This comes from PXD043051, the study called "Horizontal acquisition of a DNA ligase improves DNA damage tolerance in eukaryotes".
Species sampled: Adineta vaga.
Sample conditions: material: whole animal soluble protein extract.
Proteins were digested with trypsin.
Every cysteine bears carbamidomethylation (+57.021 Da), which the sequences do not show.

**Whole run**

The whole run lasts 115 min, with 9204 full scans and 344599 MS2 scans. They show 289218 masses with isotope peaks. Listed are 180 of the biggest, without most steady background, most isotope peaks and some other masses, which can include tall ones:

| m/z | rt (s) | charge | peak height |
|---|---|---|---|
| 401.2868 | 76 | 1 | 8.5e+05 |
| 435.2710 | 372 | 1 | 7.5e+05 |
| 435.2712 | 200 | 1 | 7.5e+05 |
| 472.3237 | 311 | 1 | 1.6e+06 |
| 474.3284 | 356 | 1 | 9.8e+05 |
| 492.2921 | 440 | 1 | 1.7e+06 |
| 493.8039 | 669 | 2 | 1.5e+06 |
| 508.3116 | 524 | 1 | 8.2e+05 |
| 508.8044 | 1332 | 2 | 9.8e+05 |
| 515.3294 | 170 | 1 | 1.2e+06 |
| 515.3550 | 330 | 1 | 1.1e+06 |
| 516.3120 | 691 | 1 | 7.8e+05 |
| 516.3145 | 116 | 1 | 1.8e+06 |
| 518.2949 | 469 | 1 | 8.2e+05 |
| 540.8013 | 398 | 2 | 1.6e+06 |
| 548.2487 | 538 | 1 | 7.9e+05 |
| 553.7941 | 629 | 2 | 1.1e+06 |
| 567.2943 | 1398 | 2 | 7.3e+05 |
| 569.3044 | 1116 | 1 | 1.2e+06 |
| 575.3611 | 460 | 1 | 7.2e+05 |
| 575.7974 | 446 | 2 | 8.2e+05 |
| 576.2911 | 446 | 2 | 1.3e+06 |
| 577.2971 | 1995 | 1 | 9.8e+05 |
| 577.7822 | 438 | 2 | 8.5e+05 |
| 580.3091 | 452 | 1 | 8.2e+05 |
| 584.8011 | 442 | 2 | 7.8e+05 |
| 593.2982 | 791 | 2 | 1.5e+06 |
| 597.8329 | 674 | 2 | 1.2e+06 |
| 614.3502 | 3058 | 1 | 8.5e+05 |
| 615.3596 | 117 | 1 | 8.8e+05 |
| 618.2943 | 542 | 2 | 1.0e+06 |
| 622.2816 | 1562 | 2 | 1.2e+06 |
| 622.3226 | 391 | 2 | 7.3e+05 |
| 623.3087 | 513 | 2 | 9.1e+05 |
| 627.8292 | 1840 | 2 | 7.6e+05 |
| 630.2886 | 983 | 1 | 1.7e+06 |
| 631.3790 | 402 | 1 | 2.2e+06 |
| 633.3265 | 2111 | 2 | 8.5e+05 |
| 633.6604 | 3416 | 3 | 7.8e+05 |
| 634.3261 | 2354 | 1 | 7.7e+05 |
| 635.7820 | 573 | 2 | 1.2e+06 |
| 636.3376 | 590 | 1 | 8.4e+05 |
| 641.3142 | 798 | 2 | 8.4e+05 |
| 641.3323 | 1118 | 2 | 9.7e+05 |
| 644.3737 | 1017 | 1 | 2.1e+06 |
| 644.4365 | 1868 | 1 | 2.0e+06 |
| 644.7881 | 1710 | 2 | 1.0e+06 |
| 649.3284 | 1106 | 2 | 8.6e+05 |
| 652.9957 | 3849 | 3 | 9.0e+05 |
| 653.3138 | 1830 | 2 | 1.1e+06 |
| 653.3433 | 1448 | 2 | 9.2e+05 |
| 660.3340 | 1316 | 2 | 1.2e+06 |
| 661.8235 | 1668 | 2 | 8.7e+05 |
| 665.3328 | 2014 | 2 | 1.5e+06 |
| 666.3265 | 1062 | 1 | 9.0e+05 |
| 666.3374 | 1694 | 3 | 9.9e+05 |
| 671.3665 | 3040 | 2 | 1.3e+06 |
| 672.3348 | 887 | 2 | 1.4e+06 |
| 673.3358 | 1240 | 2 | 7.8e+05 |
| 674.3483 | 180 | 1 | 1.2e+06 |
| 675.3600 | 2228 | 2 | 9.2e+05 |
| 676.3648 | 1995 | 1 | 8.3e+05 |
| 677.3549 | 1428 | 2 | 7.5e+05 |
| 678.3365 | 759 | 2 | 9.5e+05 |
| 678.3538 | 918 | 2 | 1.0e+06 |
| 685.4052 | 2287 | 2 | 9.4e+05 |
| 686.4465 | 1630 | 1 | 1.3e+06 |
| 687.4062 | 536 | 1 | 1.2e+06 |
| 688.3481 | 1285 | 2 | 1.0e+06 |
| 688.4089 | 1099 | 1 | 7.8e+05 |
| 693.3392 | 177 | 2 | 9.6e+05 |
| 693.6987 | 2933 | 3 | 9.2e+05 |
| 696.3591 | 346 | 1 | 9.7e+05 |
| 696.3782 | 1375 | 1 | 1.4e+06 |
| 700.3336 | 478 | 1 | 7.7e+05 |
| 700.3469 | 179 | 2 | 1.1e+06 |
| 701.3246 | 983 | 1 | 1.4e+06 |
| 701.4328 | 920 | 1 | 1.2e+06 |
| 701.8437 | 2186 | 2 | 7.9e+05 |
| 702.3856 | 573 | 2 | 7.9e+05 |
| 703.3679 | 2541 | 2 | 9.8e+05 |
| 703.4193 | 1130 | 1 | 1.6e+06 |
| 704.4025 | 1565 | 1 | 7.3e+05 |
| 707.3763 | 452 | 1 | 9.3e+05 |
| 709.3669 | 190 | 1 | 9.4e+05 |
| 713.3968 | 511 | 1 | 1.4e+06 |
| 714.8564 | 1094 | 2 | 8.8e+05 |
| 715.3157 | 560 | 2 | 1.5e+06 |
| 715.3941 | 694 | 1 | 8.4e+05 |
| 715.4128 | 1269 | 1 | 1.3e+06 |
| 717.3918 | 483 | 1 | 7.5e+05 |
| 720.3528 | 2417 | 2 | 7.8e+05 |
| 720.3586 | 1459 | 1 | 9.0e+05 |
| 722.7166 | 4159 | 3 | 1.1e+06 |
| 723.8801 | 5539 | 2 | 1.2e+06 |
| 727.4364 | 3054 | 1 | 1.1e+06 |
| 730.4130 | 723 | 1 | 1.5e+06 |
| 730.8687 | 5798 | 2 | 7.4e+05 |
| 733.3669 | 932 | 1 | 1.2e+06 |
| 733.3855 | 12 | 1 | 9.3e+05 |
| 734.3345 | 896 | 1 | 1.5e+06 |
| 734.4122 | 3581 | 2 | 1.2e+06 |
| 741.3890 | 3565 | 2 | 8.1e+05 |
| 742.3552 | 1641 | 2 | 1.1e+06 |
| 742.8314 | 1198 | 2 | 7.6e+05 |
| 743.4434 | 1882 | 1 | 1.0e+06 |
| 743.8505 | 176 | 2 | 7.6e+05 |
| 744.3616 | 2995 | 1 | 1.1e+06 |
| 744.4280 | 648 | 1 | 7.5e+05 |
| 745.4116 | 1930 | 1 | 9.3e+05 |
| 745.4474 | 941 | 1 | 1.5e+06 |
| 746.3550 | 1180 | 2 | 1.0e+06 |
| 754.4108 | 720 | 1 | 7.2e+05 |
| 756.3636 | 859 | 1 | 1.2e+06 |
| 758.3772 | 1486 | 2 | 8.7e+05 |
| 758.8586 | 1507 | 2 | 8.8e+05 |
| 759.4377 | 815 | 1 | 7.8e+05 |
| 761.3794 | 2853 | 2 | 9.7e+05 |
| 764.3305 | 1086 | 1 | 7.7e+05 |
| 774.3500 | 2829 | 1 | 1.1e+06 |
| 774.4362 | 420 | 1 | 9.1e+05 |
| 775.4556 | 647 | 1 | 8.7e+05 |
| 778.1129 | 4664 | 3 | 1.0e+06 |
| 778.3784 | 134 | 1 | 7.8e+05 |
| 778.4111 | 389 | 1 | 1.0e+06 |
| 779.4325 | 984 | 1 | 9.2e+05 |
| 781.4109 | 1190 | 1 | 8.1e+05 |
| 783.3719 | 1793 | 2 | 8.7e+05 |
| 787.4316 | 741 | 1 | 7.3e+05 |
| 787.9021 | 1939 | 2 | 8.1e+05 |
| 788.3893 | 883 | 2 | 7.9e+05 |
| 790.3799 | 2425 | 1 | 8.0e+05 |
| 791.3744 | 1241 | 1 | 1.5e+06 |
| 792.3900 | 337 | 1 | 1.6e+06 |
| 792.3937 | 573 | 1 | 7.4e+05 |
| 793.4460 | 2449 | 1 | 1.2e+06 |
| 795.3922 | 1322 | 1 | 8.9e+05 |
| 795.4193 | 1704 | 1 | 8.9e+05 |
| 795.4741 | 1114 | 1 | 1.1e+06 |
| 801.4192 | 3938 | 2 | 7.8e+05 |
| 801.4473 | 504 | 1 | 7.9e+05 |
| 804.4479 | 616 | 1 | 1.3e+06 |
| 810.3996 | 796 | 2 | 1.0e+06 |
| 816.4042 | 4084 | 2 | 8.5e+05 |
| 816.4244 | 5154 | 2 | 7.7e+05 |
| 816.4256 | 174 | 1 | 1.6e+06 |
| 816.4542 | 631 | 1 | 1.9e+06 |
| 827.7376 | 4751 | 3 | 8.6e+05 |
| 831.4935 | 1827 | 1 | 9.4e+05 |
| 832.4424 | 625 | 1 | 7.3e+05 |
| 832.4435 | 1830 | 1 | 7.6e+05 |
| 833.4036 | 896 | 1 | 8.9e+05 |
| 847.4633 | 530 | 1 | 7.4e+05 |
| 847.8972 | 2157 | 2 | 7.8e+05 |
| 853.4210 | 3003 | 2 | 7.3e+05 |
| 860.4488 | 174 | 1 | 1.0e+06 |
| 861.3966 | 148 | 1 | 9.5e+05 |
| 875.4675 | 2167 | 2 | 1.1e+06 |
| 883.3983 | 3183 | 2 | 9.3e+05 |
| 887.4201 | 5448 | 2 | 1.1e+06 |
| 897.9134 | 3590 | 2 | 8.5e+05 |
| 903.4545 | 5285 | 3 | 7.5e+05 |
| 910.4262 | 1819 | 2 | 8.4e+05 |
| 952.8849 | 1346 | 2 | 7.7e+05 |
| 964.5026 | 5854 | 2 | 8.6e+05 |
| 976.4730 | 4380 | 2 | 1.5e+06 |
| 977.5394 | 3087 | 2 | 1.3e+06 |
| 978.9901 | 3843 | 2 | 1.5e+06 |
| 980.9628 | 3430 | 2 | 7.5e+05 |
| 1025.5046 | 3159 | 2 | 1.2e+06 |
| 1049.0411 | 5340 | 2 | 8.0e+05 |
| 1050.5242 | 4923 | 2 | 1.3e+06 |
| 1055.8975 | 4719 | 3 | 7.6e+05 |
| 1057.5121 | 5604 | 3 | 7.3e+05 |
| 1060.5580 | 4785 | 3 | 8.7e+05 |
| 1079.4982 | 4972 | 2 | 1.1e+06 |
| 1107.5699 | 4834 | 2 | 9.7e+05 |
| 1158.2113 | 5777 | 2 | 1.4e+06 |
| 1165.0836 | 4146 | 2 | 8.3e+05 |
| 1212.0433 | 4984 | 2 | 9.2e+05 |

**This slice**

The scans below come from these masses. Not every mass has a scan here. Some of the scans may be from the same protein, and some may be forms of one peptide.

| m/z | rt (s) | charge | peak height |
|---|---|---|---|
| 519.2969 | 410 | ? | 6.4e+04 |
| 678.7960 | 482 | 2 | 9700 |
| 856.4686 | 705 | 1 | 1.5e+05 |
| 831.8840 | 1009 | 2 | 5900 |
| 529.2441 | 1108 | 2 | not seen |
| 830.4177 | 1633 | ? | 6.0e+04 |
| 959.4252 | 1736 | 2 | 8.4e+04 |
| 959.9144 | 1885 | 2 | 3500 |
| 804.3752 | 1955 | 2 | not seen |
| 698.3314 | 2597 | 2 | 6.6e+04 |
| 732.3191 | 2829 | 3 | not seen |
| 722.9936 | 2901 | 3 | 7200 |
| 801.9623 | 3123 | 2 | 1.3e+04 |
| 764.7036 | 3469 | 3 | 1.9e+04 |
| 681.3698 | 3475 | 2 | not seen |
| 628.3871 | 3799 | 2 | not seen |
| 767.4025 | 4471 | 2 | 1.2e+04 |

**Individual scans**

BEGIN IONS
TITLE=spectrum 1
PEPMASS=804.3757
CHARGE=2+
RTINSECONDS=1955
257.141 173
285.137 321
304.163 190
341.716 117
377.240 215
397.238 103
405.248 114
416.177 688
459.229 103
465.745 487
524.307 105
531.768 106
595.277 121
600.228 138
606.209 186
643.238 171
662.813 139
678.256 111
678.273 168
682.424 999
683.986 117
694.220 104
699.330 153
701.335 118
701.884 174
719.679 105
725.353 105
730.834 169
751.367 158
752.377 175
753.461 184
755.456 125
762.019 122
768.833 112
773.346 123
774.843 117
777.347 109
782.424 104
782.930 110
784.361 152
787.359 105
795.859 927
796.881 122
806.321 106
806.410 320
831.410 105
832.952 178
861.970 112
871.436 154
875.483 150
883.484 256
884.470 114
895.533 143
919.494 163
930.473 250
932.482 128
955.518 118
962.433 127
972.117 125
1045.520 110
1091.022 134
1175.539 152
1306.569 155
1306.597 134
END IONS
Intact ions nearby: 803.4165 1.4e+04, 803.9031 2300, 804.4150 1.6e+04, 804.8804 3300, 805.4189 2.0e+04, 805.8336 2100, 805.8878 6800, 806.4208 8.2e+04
Shortlist: {"FHMFDVGGQREER": "99%"}
Source protein: Guanine nucleotide-binding protein G(s) subunit alpha (EDS130_LOCUS14647, A0A814DZ63, Adineta ricciae)
Identified fragments:
| m/z | ion |
|---|---|
| 257.141 | a2 |
| 285.137 | b2 |
| 304.163 | y2 |
| 416.177 | b3 |
| 465.745 | y8^2 |
| 678.273 | b5 |
| 730.834 | y12^2 |
| 777.347 | b6 |
| 795.859 | p-NH3^2 |
| 831.410 | y7 |
| 930.473 | y8 |
| 1045.520 | y9 |
| 1175.539 | b10 |
| 1306.597 | y11-NH3 |

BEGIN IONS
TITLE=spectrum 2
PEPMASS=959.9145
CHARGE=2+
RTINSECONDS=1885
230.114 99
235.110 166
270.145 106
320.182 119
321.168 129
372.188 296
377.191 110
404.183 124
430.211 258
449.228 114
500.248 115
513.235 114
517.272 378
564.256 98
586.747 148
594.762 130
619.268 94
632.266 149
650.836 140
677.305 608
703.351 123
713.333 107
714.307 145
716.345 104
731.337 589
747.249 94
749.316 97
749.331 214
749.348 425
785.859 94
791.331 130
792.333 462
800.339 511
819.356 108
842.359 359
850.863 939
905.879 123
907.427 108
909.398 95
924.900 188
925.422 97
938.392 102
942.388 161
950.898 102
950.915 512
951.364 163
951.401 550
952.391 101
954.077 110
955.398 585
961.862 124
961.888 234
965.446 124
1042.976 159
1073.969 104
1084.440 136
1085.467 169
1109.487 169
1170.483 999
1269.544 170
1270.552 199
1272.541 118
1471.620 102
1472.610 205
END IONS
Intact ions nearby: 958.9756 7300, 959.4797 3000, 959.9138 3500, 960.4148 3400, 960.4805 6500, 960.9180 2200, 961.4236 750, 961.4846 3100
Shortlist: {"AFTQN[Deamidated]SVSQYDCQQGGK": "98%"}
Source protein: Activator of Hsp90 ATPase AHSA1-like N-terminal domain-containing protein (XAT740_LOCUS32800, A0A815J8A6, Adineta ricciae)
Identified fragments:
| m/z | ion |
|---|---|
| 230.114 | int. TQ |
| 372.188 | y4-NH3 |
| 430.211 | b4-H2O |
| 500.248 | y5-NH3 |
| 517.272 | y5 |
| 632.266 | b6-H2O |
| 677.305 | y6 |
| 731.337 | b7-H2O |
| 749.348 | b7 |
| 791.331 | y14-H2O^2 |
| 792.333 | y7 |
| 800.339 | y14^2 |
| 819.356 | b8-NH3 |
| 842.359 | y15-NH3^2 |
| 850.863 | y15^2 |
| 950.915 | p-H2O^2 |
| 951.401 | p-NH3^2 |
| 955.398 | y8 |
| 1109.487 | b10-H2O |
| 1170.483 | y10 |
| 1269.544 | y11 |
| 1270.552 | y11+i |
| 1471.620 | y13 |

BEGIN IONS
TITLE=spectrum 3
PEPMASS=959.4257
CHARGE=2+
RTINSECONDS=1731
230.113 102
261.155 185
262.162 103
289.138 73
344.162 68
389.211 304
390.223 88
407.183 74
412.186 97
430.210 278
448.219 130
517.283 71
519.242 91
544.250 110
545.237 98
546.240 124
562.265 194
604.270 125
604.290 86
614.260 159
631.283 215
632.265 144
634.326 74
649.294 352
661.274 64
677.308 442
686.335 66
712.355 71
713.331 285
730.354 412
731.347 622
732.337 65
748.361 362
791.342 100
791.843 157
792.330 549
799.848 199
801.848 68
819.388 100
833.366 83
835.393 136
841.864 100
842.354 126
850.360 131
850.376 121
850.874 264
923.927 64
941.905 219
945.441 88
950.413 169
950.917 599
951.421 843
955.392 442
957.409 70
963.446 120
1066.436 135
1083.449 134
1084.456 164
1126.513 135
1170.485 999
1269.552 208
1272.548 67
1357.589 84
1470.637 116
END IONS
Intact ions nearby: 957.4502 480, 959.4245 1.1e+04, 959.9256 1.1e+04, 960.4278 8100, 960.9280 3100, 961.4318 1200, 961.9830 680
Relative to scan 2, the neutral mass is about 0.98 Da lighter. The peaks in common include scan 2's y6, y7, y8, y10 and y11. Moved by the same mass, divided by the ion's charge: scan 2's b7 to 748.361, y13 to 1470.637, y14^2 to 799.848, y15^2 to 850.376.
Shortlist: {"AFTQNSVSQYDCQQGGK": "99%"}
Source protein: Activator of Hsp90 ATPase AHSA1-like N-terminal domain-containing protein (XAT740_LOCUS32800, A0A815J8A6, Adineta ricciae)
Identified fragments:
| m/z | ion |
|---|---|
| 230.113 | int. TQ |
| 261.155 | y3 |
| 389.211 | y4 |
| 430.210 | b4-H2O |
| 448.219 | b4 |
| 544.250 | b5-H2O |
| 545.237 | b5-NH3 |
| 562.265 | b5 |
| 631.283 | b6-H2O |
| 632.265 | b6-NH3 |
| 649.294 | b6 |
| 677.308 | y6 |
| 730.354 | b7-H2O |
| 748.361 | b7 |
| 791.342 | y14-NH3^2 |
| 791.843 | y14-NH3^2+i |
| 792.330 | y7 |
| 799.848 | y14^2 |
| 835.393 | b8 |
| 841.864 | y15-NH3^2 |
| 850.376 | y15^2 |
| 945.441 | b9-H2O |
| 950.413 | p-H2O^2 |
| 950.917 | p-NH3^2 |
| 951.421 | p-NH3^2+i |
| 955.392 | y8 |
| 963.446 | b9 |
| 1066.436 | y9-NH3 |
| 1083.449 | y9 |
| 1084.456 | y9+i |
| 1126.513 | b10 |
| 1170.485 | y10 |
| 1269.552 | y11 |
| 1470.637 | y13 |

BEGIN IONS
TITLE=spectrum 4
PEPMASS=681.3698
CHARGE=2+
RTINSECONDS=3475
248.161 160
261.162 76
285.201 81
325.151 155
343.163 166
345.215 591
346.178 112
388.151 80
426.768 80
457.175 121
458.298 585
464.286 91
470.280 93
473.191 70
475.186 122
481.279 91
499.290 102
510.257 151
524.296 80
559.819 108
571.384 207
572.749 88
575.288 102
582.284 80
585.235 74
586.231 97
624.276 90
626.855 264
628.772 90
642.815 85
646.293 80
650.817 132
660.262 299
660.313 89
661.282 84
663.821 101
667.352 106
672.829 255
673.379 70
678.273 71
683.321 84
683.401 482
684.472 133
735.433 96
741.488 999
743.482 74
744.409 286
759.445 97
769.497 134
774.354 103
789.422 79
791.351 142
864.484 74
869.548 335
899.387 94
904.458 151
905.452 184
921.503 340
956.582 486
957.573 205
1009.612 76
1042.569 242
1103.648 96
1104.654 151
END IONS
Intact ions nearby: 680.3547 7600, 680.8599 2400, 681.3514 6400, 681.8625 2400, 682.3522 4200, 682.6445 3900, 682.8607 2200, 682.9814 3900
Shortlist: {"EEFSQGLILPTK": "99%"}
Source protein: Activator of Hsp90 ATPase AHSA1-like N-terminal domain-containing protein (XAT740_LOCUS32800, A0A815J8A6, Adineta ricciae)
Identified fragments:
| m/z | ion |
|---|---|
| 248.161 | y2 |
| 345.215 | y3 |
| 388.151 | b3-H2O |
| 426.768 | y8-NH3^2 |
| 458.298 | y4 |
| 470.280 | y9-NH3^2 |
| 475.186 | b4-H2O |
| 571.384 | y5 |
| 660.262 | b6-H2O |
| 678.273 | b6 |
| 684.472 | y6 |
| 741.488 | y7 |
| 791.351 | b7 |
| 869.548 | y8 |
| 956.582 | y9 |
| 1103.648 | y10 |

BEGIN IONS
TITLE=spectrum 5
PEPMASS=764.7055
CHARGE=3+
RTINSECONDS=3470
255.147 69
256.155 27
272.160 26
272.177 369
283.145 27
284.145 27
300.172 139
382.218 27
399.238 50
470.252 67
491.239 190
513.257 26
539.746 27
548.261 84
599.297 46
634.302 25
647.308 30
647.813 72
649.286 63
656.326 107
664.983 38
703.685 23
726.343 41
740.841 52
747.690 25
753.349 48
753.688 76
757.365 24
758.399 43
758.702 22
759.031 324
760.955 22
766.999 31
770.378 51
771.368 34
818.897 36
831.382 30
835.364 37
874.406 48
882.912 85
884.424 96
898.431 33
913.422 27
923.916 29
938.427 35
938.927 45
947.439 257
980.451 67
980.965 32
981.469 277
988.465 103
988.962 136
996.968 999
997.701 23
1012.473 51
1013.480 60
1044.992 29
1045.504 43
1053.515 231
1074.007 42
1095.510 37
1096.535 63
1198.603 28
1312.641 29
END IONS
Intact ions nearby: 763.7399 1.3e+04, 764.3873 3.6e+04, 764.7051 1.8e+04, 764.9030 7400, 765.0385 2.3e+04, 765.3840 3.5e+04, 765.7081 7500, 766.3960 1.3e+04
Shortlist: {"WIVEERPDATNPNNWHWK": "99%"}
Source protein: Activator of Hsp90 ATPase AHSA1-like N-terminal domain-containing protein (XAT740_LOCUS32800, A0A815J8A6, Adineta ricciae)
Identified fragments:
| m/z | ion |
|---|---|
| 272.177 | a2 |
| 300.172 | b2 |
| 399.238 | b3 |
| 470.252 | y3 |
| 491.239 | y7^2 |
| 513.257 | b8^2 |
| 539.746 | y8-NH3^2 |
| 548.261 | y8^2 |
| 599.297 | b10^2 |
| 634.302 | y10^2 |
| 647.308 | b11-H2O^2 |
| 647.813 | b11-NH3^2 |
| 649.286 | int. PNNWH |
| 656.326 | y4 |
| 664.983 | y16^3 |
| 753.349 | y5-NH3 |
| 758.702 | p-H2O^3 |
| 759.031 | p-NH3^3 |
| 770.378 | y5 |
| 818.897 | b14^2 |
| 835.364 | int. PNNWHW |
| 874.406 | y14-NH3^2 |
| 882.912 | y14^2 |
| 884.424 | y6 |
| 938.427 | y15-H2O^2 |
| 938.927 | y15-NH3^2 |
| 947.439 | y15^2 |
| 980.451 | b16^2 |
| 981.469 | y7 |
| 988.465 | y16-NH3^2 |
| 988.962 | y16-NH3^2+i |
| 996.968 | y16^2 |
| 1044.992 | y17-NH3^2 |
| 1053.515 | y17^2 |
| 1095.510 | y8 |
| 1096.535 | b9 |

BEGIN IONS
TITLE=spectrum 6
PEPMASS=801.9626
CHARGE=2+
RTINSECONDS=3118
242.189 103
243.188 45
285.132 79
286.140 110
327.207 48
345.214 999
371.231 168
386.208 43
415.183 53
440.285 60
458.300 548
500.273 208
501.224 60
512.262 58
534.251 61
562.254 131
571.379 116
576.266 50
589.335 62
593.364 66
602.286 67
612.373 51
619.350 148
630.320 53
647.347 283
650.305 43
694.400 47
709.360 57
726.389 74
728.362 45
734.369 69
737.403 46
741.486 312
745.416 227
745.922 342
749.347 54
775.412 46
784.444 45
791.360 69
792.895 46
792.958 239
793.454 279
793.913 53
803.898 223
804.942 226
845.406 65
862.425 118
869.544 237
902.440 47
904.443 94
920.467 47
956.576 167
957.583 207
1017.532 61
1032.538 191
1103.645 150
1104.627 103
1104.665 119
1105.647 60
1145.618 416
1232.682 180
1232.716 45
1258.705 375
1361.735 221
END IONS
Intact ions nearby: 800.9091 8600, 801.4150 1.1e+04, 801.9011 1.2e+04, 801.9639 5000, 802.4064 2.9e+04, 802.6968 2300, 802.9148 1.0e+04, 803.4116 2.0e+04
Compared with scan 4, this peptide measures about 241.19 Da heavier. Recurring here: that scan's y3, y4, y5, y7, y8, y9 and y10. Moved by the same mass: scan 4's b7 to 1032.538 (b9 here).
Shortlist: {"LKEEFSQGLILPTK": "99%"}
Source protein: Activator of Hsp90 ATPase AHSA1-like N-terminal domain-containing protein (XAT740_LOCUS32800, A0A815J8A6, Adineta ricciae)
Identified fragments:
| m/z | ion |
|---|---|
| 242.189 | b2 |
| 327.207 | y3-H2O |
| 345.214 | y3 |
| 371.231 | b3 |
| 440.285 | y4-H2O |
| 458.300 | y4 |
| 500.273 | b4 |
| 534.251 | int. KEEF |
| 571.379 | y5 |
| 630.320 | b5-NH3 |
| 647.347 | b5 |
| 734.369 | b6 |
| 741.486 | y7 |
| 745.416 | y13^2 |
| 745.922 | y13^2+i |
| 792.958 | p-H2O^2 |
| 793.454 | p-NH3^2 |
| 845.406 | b7-NH3 |
| 862.425 | b7 |
| 869.544 | y8 |
| 902.440 | b8-NH3 |
| 956.576 | y9 |
| 1032.538 | b9 |
| 1103.645 | y10 |
| 1145.618 | b10 |
| 1232.682 | y11 |
| 1258.705 | b11 |
| 1361.735 | y12 |

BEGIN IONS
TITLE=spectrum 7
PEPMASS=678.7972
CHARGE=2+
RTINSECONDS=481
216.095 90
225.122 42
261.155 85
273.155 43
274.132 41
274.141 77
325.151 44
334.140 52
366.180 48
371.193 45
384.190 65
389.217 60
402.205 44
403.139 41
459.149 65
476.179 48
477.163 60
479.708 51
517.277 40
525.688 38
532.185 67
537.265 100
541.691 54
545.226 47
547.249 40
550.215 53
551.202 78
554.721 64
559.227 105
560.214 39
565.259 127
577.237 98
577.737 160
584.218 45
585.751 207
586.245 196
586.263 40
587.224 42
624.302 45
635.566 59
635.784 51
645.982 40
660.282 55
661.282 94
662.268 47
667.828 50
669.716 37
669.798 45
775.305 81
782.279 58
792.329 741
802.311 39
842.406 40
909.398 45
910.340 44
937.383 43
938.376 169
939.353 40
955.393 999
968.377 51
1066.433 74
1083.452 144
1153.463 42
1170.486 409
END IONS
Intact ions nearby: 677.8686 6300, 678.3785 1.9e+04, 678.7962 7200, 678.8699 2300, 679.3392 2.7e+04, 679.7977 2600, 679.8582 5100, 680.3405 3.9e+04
Against scan 3, the neutral mass is about 561.26 Da lighter. The peaks in common include scan 3's y3, y4, y7, y8, y9 and y10. Moved by the same mass: that scan's b8 to 274.141 (b3 here), b10 to 565.259 (b5 here).
Shortlist: {"SVSQYDCQQGGK": "99%"}
Source protein: Activator of Hsp90 ATPase AHSA1-like N-terminal domain-containing protein (XAT740_LOCUS32800, A0A815J8A6, Adineta ricciae)
Identified fragments:
| m/z | ion |
|---|---|
| 261.155 | y3 |
| 274.141 | b3 |
| 384.190 | b4-H2O |
| 389.217 | y4 |
| 402.205 | b4 |
| 517.277 | y5 |
| 532.185 | int. DCQQ |
| 537.265 | a5 |
| 547.249 | b5-H2O |
| 565.259 | b5 |
| 577.237 | y10-NH3^2 |
| 585.751 | y10^2 |
| 660.282 | y6-NH3 |
| 662.268 | b6-H2O |
| 669.798 | p-H2O^2 |
| 775.305 | y7-NH3 |
| 792.329 | y7 |
| 937.383 | y8-H2O |
| 938.376 | y8-NH3 |
| 955.393 | y8 |
| 968.377 | b8 |
| 1066.433 | y9-NH3 |
| 1083.452 | y9 |
| 1153.463 | b10 |
| 1170.486 | y10 |

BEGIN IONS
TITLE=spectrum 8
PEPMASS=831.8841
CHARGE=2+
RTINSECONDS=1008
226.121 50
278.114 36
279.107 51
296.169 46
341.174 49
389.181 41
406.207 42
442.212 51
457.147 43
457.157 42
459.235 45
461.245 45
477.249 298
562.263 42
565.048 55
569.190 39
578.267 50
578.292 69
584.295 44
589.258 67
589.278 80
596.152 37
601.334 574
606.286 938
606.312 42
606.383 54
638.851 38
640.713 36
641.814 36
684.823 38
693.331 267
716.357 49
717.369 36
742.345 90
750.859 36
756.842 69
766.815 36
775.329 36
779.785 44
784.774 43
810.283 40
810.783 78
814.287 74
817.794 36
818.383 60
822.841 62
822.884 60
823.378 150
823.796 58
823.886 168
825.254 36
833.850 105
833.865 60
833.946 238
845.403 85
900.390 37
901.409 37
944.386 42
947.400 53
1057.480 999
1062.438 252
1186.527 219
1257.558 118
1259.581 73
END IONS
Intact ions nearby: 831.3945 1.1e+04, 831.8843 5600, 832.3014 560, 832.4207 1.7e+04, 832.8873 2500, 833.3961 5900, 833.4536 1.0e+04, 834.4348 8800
Shortlist: {"YNKAEPDEDPEVTR": "99%"}
Source protein: a variant or close relative of Guanine nucleotide-binding protein G(s) subunit alpha (EDS130_LOCUS14647, A0A814DZ63, Adineta ricciae)
Identified fragments:
| m/z | ion |
|---|---|
| 278.114 | b2 |
| 389.181 | b3-NH3 |
| 406.207 | b3 |
| 457.157 | int. PDED |
| 459.235 | b4-H2O |
| 477.249 | b4 |
| 578.292 | a5 |
| 584.295 | y5-NH3 |
| 589.258 | b5-NH3 |
| 601.334 | y5 |
| 606.286 | b5 |
| 684.823 | y12-NH3^2 |
| 693.331 | y12^2 |
| 716.357 | y6 |
| 818.383 | b7 |
| 822.884 | p-H2O^2 |
| 823.378 | p-NH3^2 |
| 823.886 | p-NH3^2+i |
| 845.403 | y7 |
| 947.400 | b8 |
| 1057.480 | y9 |
| 1062.438 | b9 |
| 1186.527 | y10 |
| 1257.558 | y11 |

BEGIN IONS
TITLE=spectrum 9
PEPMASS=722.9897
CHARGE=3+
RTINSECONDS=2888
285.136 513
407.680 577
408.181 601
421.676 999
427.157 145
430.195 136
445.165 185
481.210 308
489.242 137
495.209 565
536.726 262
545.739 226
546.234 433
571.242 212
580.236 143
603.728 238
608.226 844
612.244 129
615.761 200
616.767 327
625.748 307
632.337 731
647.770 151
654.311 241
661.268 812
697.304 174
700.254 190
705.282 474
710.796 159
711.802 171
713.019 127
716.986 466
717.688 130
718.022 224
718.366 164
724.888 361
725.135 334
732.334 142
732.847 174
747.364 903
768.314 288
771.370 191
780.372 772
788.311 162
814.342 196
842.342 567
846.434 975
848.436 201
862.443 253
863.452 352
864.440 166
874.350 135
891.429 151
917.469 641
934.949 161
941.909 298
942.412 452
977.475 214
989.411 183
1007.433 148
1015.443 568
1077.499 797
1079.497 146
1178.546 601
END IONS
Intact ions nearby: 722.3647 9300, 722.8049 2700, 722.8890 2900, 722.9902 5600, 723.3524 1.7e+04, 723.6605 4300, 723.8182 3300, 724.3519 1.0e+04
Shortlist: {"HFCYPHFTCAVDTENIR": "99%"}
Source protein: a variant or close relative of Guanine nucleotide-binding protein G(s) subunit alpha (EDS130_LOCUS14647, A0A814DZ63, Adineta ricciae)
Identified fragments:
| m/z | ion |
|---|---|
| 285.136 | b2 |
| 421.676 | b6^2 |
| 427.157 | b3-H2O |
| 445.165 | b3 |
| 495.209 | b7^2 |
| 536.726 | b8-H2O^2 |
| 545.739 | b8^2 |
| 580.236 | a4 |
| 608.226 | b4 |
| 625.748 | b9^2 |
| 632.337 | y5 |
| 654.311 | y11-H2O^2 |
| 661.268 | b10^2 |
| 705.282 | b5 |
| 710.796 | b11^2 |
| 716.986 | p-H2O^3 |
| 747.364 | y6 |
| 768.314 | b12^2 |
| 771.370 | y13-H2O^2 |
| 780.372 | y13^2 |
| 814.342 | a6 |
| 842.342 | b6 |
| 846.434 | y7 |
| 874.350 | b14-H2O^2 |
| 917.469 | y8 |
| 941.909 | y15^2 |
| 942.412 | y15^2+i |
| 989.411 | b7 |
| 1015.443 | y16^2 |
| 1077.499 | y9 |
| 1178.546 | y10 |

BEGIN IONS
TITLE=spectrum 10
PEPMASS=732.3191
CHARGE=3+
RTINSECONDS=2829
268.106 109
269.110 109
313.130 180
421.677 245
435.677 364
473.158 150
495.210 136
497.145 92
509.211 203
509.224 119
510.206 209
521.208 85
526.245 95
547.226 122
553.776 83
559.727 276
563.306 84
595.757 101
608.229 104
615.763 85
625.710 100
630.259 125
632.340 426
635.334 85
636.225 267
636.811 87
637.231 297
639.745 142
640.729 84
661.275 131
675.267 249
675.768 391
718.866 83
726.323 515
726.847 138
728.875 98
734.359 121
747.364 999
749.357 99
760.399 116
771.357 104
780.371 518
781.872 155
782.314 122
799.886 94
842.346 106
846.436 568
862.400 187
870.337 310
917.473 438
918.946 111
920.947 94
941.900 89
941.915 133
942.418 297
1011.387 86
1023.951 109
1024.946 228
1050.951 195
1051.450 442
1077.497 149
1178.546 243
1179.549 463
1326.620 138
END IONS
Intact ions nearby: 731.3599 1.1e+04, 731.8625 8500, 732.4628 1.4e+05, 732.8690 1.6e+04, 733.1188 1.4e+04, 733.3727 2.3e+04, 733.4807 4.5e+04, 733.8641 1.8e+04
Shortlist: {"[Formyl]-HFCYPHFTCAVDTENIR": "45%"}
Source protein: a variant or close relative of Guanine nucleotide-binding protein G(s) subunit alpha (EDS130_LOCUS14647, A0A814DZ63, Adineta ricciae), if the peptide is right
Identified fragments:
| m/z | ion |
|---|---|
| 313.130 | b2 |
| 435.677 | b6^2 |
| 473.158 | b3 |
| 509.211 | b7^2 |
| 559.727 | b8^2 |
| 608.229 | a4 |
| 632.340 | y5 |
| 636.225 | b4 |
| 639.745 | b9^2 |
| 675.267 | b10^2 |
| 675.768 | b10^2+i |
| 726.323 | p-H2O^3 |
| 747.364 | y6 |
| 771.357 | y13-H2O^2 |
| 780.371 | y13^2 |
| 782.314 | b12^2 |
| 842.346 | a6 |
| 846.436 | y7 |
| 870.337 | b6 |
| 917.473 | y8 |
| 941.915 | y15^2 |
| 942.418 | y15^2+i |
| 1077.497 | y9 |
| 1178.546 | y10 |

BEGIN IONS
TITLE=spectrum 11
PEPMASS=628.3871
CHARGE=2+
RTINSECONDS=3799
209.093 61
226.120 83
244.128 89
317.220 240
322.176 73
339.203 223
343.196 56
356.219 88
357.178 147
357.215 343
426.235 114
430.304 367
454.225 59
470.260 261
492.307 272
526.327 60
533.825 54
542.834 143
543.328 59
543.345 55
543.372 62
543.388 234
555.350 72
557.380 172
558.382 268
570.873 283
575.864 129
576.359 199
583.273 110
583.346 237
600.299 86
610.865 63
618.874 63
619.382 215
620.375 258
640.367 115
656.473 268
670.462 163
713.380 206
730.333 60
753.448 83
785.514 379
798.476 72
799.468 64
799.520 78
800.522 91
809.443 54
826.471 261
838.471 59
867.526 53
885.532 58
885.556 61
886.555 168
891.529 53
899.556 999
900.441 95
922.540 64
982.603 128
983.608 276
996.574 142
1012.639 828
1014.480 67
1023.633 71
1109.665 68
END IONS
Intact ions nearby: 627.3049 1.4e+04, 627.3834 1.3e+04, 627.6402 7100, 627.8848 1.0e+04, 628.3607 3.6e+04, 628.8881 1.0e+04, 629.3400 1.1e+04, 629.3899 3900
Shortlist: {"DKLNELLIGLK": "99%"}
Source protein: Activator of Hsp90 ATPase AHSA1-like N-terminal domain-containing protein (XAT740_LOCUS32800, A0A815J8A6, Adineta ricciae)
Identified fragments:
| m/z | ion |
|---|---|
| 226.120 | b2-H2O |
| 244.128 | b2 |
| 317.220 | y3 |
| 339.203 | b3-H2O |
| 356.219 | int. ELL |
| 357.178 | int. LNE |
| 357.215 | b3 |
| 430.304 | y4 |
| 454.225 | b4-NH3 |
| 470.260 | int. LNEL |
| 543.388 | y5 |
| 570.873 | y10^2 |
| 583.273 | b5-NH3 |
| 600.299 | b5 |
| 619.382 | p-H2O^2 |
| 656.473 | y6 |
| 713.380 | b6 |
| 785.514 | y7 |
| 798.476 | a7 |
| 809.443 | b7-NH3 |
| 826.471 | b7 |
| 899.556 | y8 |
| 922.540 | b8-NH3 |
| 996.574 | b9 |
| 1012.639 | y9 |
| 1109.665 | b10 |

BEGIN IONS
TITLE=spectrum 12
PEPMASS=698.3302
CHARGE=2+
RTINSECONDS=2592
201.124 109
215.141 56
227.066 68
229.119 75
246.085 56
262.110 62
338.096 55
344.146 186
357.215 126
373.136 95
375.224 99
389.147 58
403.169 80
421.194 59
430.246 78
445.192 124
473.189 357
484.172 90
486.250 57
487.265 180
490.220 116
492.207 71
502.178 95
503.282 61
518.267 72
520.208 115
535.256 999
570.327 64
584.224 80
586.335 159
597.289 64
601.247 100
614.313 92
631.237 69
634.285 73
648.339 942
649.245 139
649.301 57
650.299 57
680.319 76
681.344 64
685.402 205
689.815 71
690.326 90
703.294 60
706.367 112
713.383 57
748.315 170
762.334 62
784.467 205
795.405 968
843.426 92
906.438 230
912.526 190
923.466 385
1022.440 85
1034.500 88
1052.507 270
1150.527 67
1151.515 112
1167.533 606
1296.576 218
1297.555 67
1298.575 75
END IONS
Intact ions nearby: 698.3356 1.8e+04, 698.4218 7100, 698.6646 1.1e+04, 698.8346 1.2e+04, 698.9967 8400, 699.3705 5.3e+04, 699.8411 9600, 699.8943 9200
Shortlist: {"VEDEQFICEVK": "99%"}
Source protein: Activator of Hsp90 ATPase AHSA1-like N-terminal domain-containing protein (XAT740_LOCUS32800, A0A815J8A6, Adineta ricciae)
Identified fragments:
| m/z | ion |
|---|---|
| 201.124 | a2 |
| 229.119 | b2 |
| 344.146 | b3 |
| 357.215 | y3-H2O |
| 373.136 | int. DEQ |
| 375.224 | y3 |
| 389.147 | int. CEV |
| 421.194 | int. FIC |
| 445.192 | a4 |
| 473.189 | b4 |
| 502.178 | int. EDEQ |
| 520.208 | int. DEQF |
| 535.256 | y4 |
| 584.224 | b5-NH3 |
| 601.247 | b5 |
| 648.339 | y5 |
| 689.815 | p-NH3^2 |
| 748.315 | b6 |
| 795.405 | y6 |
| 906.438 | y7-NH3 |
| 923.466 | y7 |
| 1034.500 | y8-H2O |
| 1052.507 | y8 |
| 1167.533 | y9 |
| 1296.576 | y10 |

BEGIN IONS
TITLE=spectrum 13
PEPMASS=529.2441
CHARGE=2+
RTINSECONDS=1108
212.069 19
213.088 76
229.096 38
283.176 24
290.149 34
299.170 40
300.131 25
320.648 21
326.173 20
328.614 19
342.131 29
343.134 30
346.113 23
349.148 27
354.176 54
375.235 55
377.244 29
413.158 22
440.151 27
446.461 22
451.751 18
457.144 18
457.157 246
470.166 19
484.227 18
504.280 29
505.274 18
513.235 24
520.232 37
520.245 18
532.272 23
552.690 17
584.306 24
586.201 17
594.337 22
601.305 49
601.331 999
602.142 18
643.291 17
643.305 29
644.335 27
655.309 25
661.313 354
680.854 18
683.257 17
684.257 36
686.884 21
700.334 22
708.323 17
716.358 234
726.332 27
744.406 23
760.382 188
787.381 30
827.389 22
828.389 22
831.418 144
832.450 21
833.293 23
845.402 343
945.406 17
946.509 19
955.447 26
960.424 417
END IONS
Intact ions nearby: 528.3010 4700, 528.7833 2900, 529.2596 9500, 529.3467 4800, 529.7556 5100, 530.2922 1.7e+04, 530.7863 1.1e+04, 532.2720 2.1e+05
Compared with scan 8, this peptide measures about 605.28 Da lighter. The peaks in common include scan 8's y5, y6 and y7. Moved by the same mass: scan 8's b9 to 457.157 (b4 here).
Shortlist: {"PDEDPEVTR": "99%"}
Source protein: a variant or close relative of Guanine nucleotide-binding protein G(s) subunit alpha (EDS130_LOCUS14647, A0A814DZ63, Adineta ricciae)
Identified fragments:
| m/z | ion |
|---|---|
| 213.088 | b2 |
| 326.173 | int. PEV |
| 342.131 | b3 |
| 375.235 | y3 |
| 457.157 | b4 |
| 504.280 | y4 |
| 584.306 | y5-NH3 |
| 601.331 | y5 |
| 683.257 | b6 |
| 716.358 | y6 |
| 827.389 | y7-H2O |
| 828.389 | y7-H2O+i |
| 845.402 | y7 |
| 960.424 | y8 |

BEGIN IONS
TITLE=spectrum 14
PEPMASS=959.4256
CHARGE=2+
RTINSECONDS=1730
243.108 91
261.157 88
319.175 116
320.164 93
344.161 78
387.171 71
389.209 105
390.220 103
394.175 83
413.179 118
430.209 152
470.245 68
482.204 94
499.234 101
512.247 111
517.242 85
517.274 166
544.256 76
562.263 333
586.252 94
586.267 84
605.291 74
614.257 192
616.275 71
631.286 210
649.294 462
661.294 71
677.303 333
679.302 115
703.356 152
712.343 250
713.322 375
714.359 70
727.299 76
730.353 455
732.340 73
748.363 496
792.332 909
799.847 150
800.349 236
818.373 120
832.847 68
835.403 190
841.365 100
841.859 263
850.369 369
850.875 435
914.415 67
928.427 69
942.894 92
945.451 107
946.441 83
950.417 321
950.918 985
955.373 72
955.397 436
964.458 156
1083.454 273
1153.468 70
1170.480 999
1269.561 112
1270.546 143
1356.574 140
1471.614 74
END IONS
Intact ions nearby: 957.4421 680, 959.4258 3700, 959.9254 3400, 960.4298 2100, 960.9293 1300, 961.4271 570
Same precursor as scan 3 and at about the same time. The peaks in common include that scan's y6, y7, y8, y9, y10, y11, y14^2 and y15^2.
Shortlist: {"AFTQNSVSQYDCQQGGK": "99%"}
Source protein: Activator of Hsp90 ATPase AHSA1-like N-terminal domain-containing protein (XAT740_LOCUS32800, A0A815J8A6, Adineta ricciae)
Identified fragments:
| m/z | ion |
|---|---|
| 243.108 | int. QN |
| 261.157 | y3 |
| 320.164 | b3 |
| 389.209 | y4 |
| 430.209 | b4-H2O |
| 517.274 | y5 |
| 544.256 | b5-H2O |
| 562.263 | b5 |
| 631.286 | b6-H2O |
| 649.294 | b6 |
| 677.303 | y6 |
| 727.299 | y13-NH3^2 |
| 730.353 | b7-H2O |
| 748.363 | b7 |
| 792.332 | y7 |
| 799.847 | y14^2 |
| 800.349 | y14^2+i |
| 818.373 | b8-NH3 |
| 835.403 | b8 |
| 841.365 | y15-H2O^2 |
| 841.859 | y15-NH3^2 |
| 850.369 | y15^2 |
| 850.875 | y15^2+i |
| 945.451 | b9-H2O |
| 946.441 | b9-NH3 |
| 950.417 | p-H2O^2 |
| 950.918 | p-NH3^2 |
| 955.397 | y8 |
| 1083.454 | y9 |
| 1153.468 | y10-NH3 |
| 1170.480 | y10 |
| 1269.561 | y11 |
| 1356.574 | y12 |

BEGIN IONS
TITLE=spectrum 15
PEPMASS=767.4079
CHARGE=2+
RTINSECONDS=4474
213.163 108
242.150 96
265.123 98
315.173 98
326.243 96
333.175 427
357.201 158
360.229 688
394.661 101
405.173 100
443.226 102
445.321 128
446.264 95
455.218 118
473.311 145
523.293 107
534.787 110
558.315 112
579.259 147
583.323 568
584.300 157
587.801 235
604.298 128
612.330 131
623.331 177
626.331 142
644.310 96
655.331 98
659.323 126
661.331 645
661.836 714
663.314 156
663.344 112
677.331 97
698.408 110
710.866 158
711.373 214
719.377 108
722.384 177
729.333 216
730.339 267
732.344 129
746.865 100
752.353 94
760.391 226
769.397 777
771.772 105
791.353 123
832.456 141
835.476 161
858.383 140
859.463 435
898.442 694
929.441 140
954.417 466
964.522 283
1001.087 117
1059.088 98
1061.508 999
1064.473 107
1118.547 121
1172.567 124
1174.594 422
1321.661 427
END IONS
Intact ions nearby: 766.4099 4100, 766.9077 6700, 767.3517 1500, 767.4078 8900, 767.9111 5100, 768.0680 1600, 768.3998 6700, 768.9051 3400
Shortlist: {"LVFLYEWHIEGK": "99%"}
Source protein: Activator of Hsp90 ATPase AHSA1-like N-terminal domain-containing protein (XAT740_LOCUS32800, A0A815J8A6, Adineta ricciae)
Identified fragments:
| m/z | ion |
|---|---|
| 213.163 | b2 |
| 333.175 | y3 |
| 360.229 | b3 |
| 445.321 | a4 |
| 446.264 | y4 |
| 473.311 | b4 |
| 523.293 | int. VFLY |
| 583.323 | y5 |
| 587.801 | y9^2 |
| 661.331 | y10^2 |
| 661.836 | y10^2+i |
| 710.866 | y11^2 |
| 711.373 | y11^2+i |
| 769.397 | y6 |
| 898.442 | y7 |
| 1061.508 | y8 |
| 1174.594 | y9 |
| 1321.661 | y10 |

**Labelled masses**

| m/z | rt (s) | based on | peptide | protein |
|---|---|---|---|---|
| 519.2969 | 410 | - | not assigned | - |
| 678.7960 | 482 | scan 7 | SVSQYDCQQGGK | Activator of Hsp90 ATPase AHSA1-like N-terminal domain-containing protein (A0A815J8A6) |
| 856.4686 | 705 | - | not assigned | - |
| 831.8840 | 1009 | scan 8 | YNKAEPDEDPEVTR | a variant or close relative of Guanine nucleotide-binding protein G(s) subunit alpha (A0A814DZ63) |
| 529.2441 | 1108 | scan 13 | PDEDPEVTR | a variant or close relative of Guanine nucleotide-binding protein G(s) subunit alpha (A0A814DZ63) |
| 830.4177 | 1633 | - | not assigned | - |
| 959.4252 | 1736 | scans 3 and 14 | AFTQNSVSQYDCQQGGK | Activator of Hsp90 ATPase AHSA1-like N-terminal domain-containing protein (A0A815J8A6) |
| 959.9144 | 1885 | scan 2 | AFTQN[Deamidated]SVSQYDCQQGGK | Activator of Hsp90 ATPase AHSA1-like N-terminal domain-containing protein (A0A815J8A6) |
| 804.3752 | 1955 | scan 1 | FHMFDVGGQREER | Guanine nucleotide-binding protein G(s) subunit alpha (A0A814DZ63) |
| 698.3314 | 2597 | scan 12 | VEDEQFICEVK | Activator of Hsp90 ATPase AHSA1-like N-terminal domain-containing protein (A0A815J8A6) |
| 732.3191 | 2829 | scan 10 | [Formyl]-HFCYPHFTCAVDTENIR (only a guess) | a variant or close relative of Guanine nucleotide-binding protein G(s) subunit alpha (A0A814DZ63), if the peptide is right |
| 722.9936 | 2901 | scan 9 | HFCYPHFTCAVDTENIR | a variant or close relative of Guanine nucleotide-binding protein G(s) subunit alpha (A0A814DZ63) |
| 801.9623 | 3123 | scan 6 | LKEEFSQGLILPTK | Activator of Hsp90 ATPase AHSA1-like N-terminal domain-containing protein (A0A815J8A6) |
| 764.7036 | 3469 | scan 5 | WIVEERPDATNPNNWHWK | Activator of Hsp90 ATPase AHSA1-like N-terminal domain-containing protein (A0A815J8A6) |
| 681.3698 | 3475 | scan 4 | EEFSQGLILPTK | Activator of Hsp90 ATPase AHSA1-like N-terminal domain-containing protein (A0A815J8A6) |
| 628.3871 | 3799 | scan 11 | DKLNELLIGLK | Activator of Hsp90 ATPase AHSA1-like N-terminal domain-containing protein (A0A815J8A6) |
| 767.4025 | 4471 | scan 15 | LVFLYEWHIEGK | Activator of Hsp90 ATPase AHSA1-like N-terminal domain-containing protein (A0A815J8A6) |

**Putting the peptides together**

- Scans 1, 8, 9 and 13: 4 peptides of Guanine nucleotide-binding protein G(s) subunit alpha (EDS130_LOCUS14647, A0A814DZ63, Adineta ricciae) or of its close relatives. Scan 10 may belong here too.
- Scans 2, 3, 4, 5, 6, 7, 11, 12, 14 and 15: 8 peptides of Activator of Hsp90 ATPase AHSA1-like N-terminal domain-containing protein (XAT740_LOCUS32800, A0A815J8A6, Adineta ricciae). These scans cover residues 11-28, 38-59, 77-88, 157-170 and 242-258 of its 347 residues.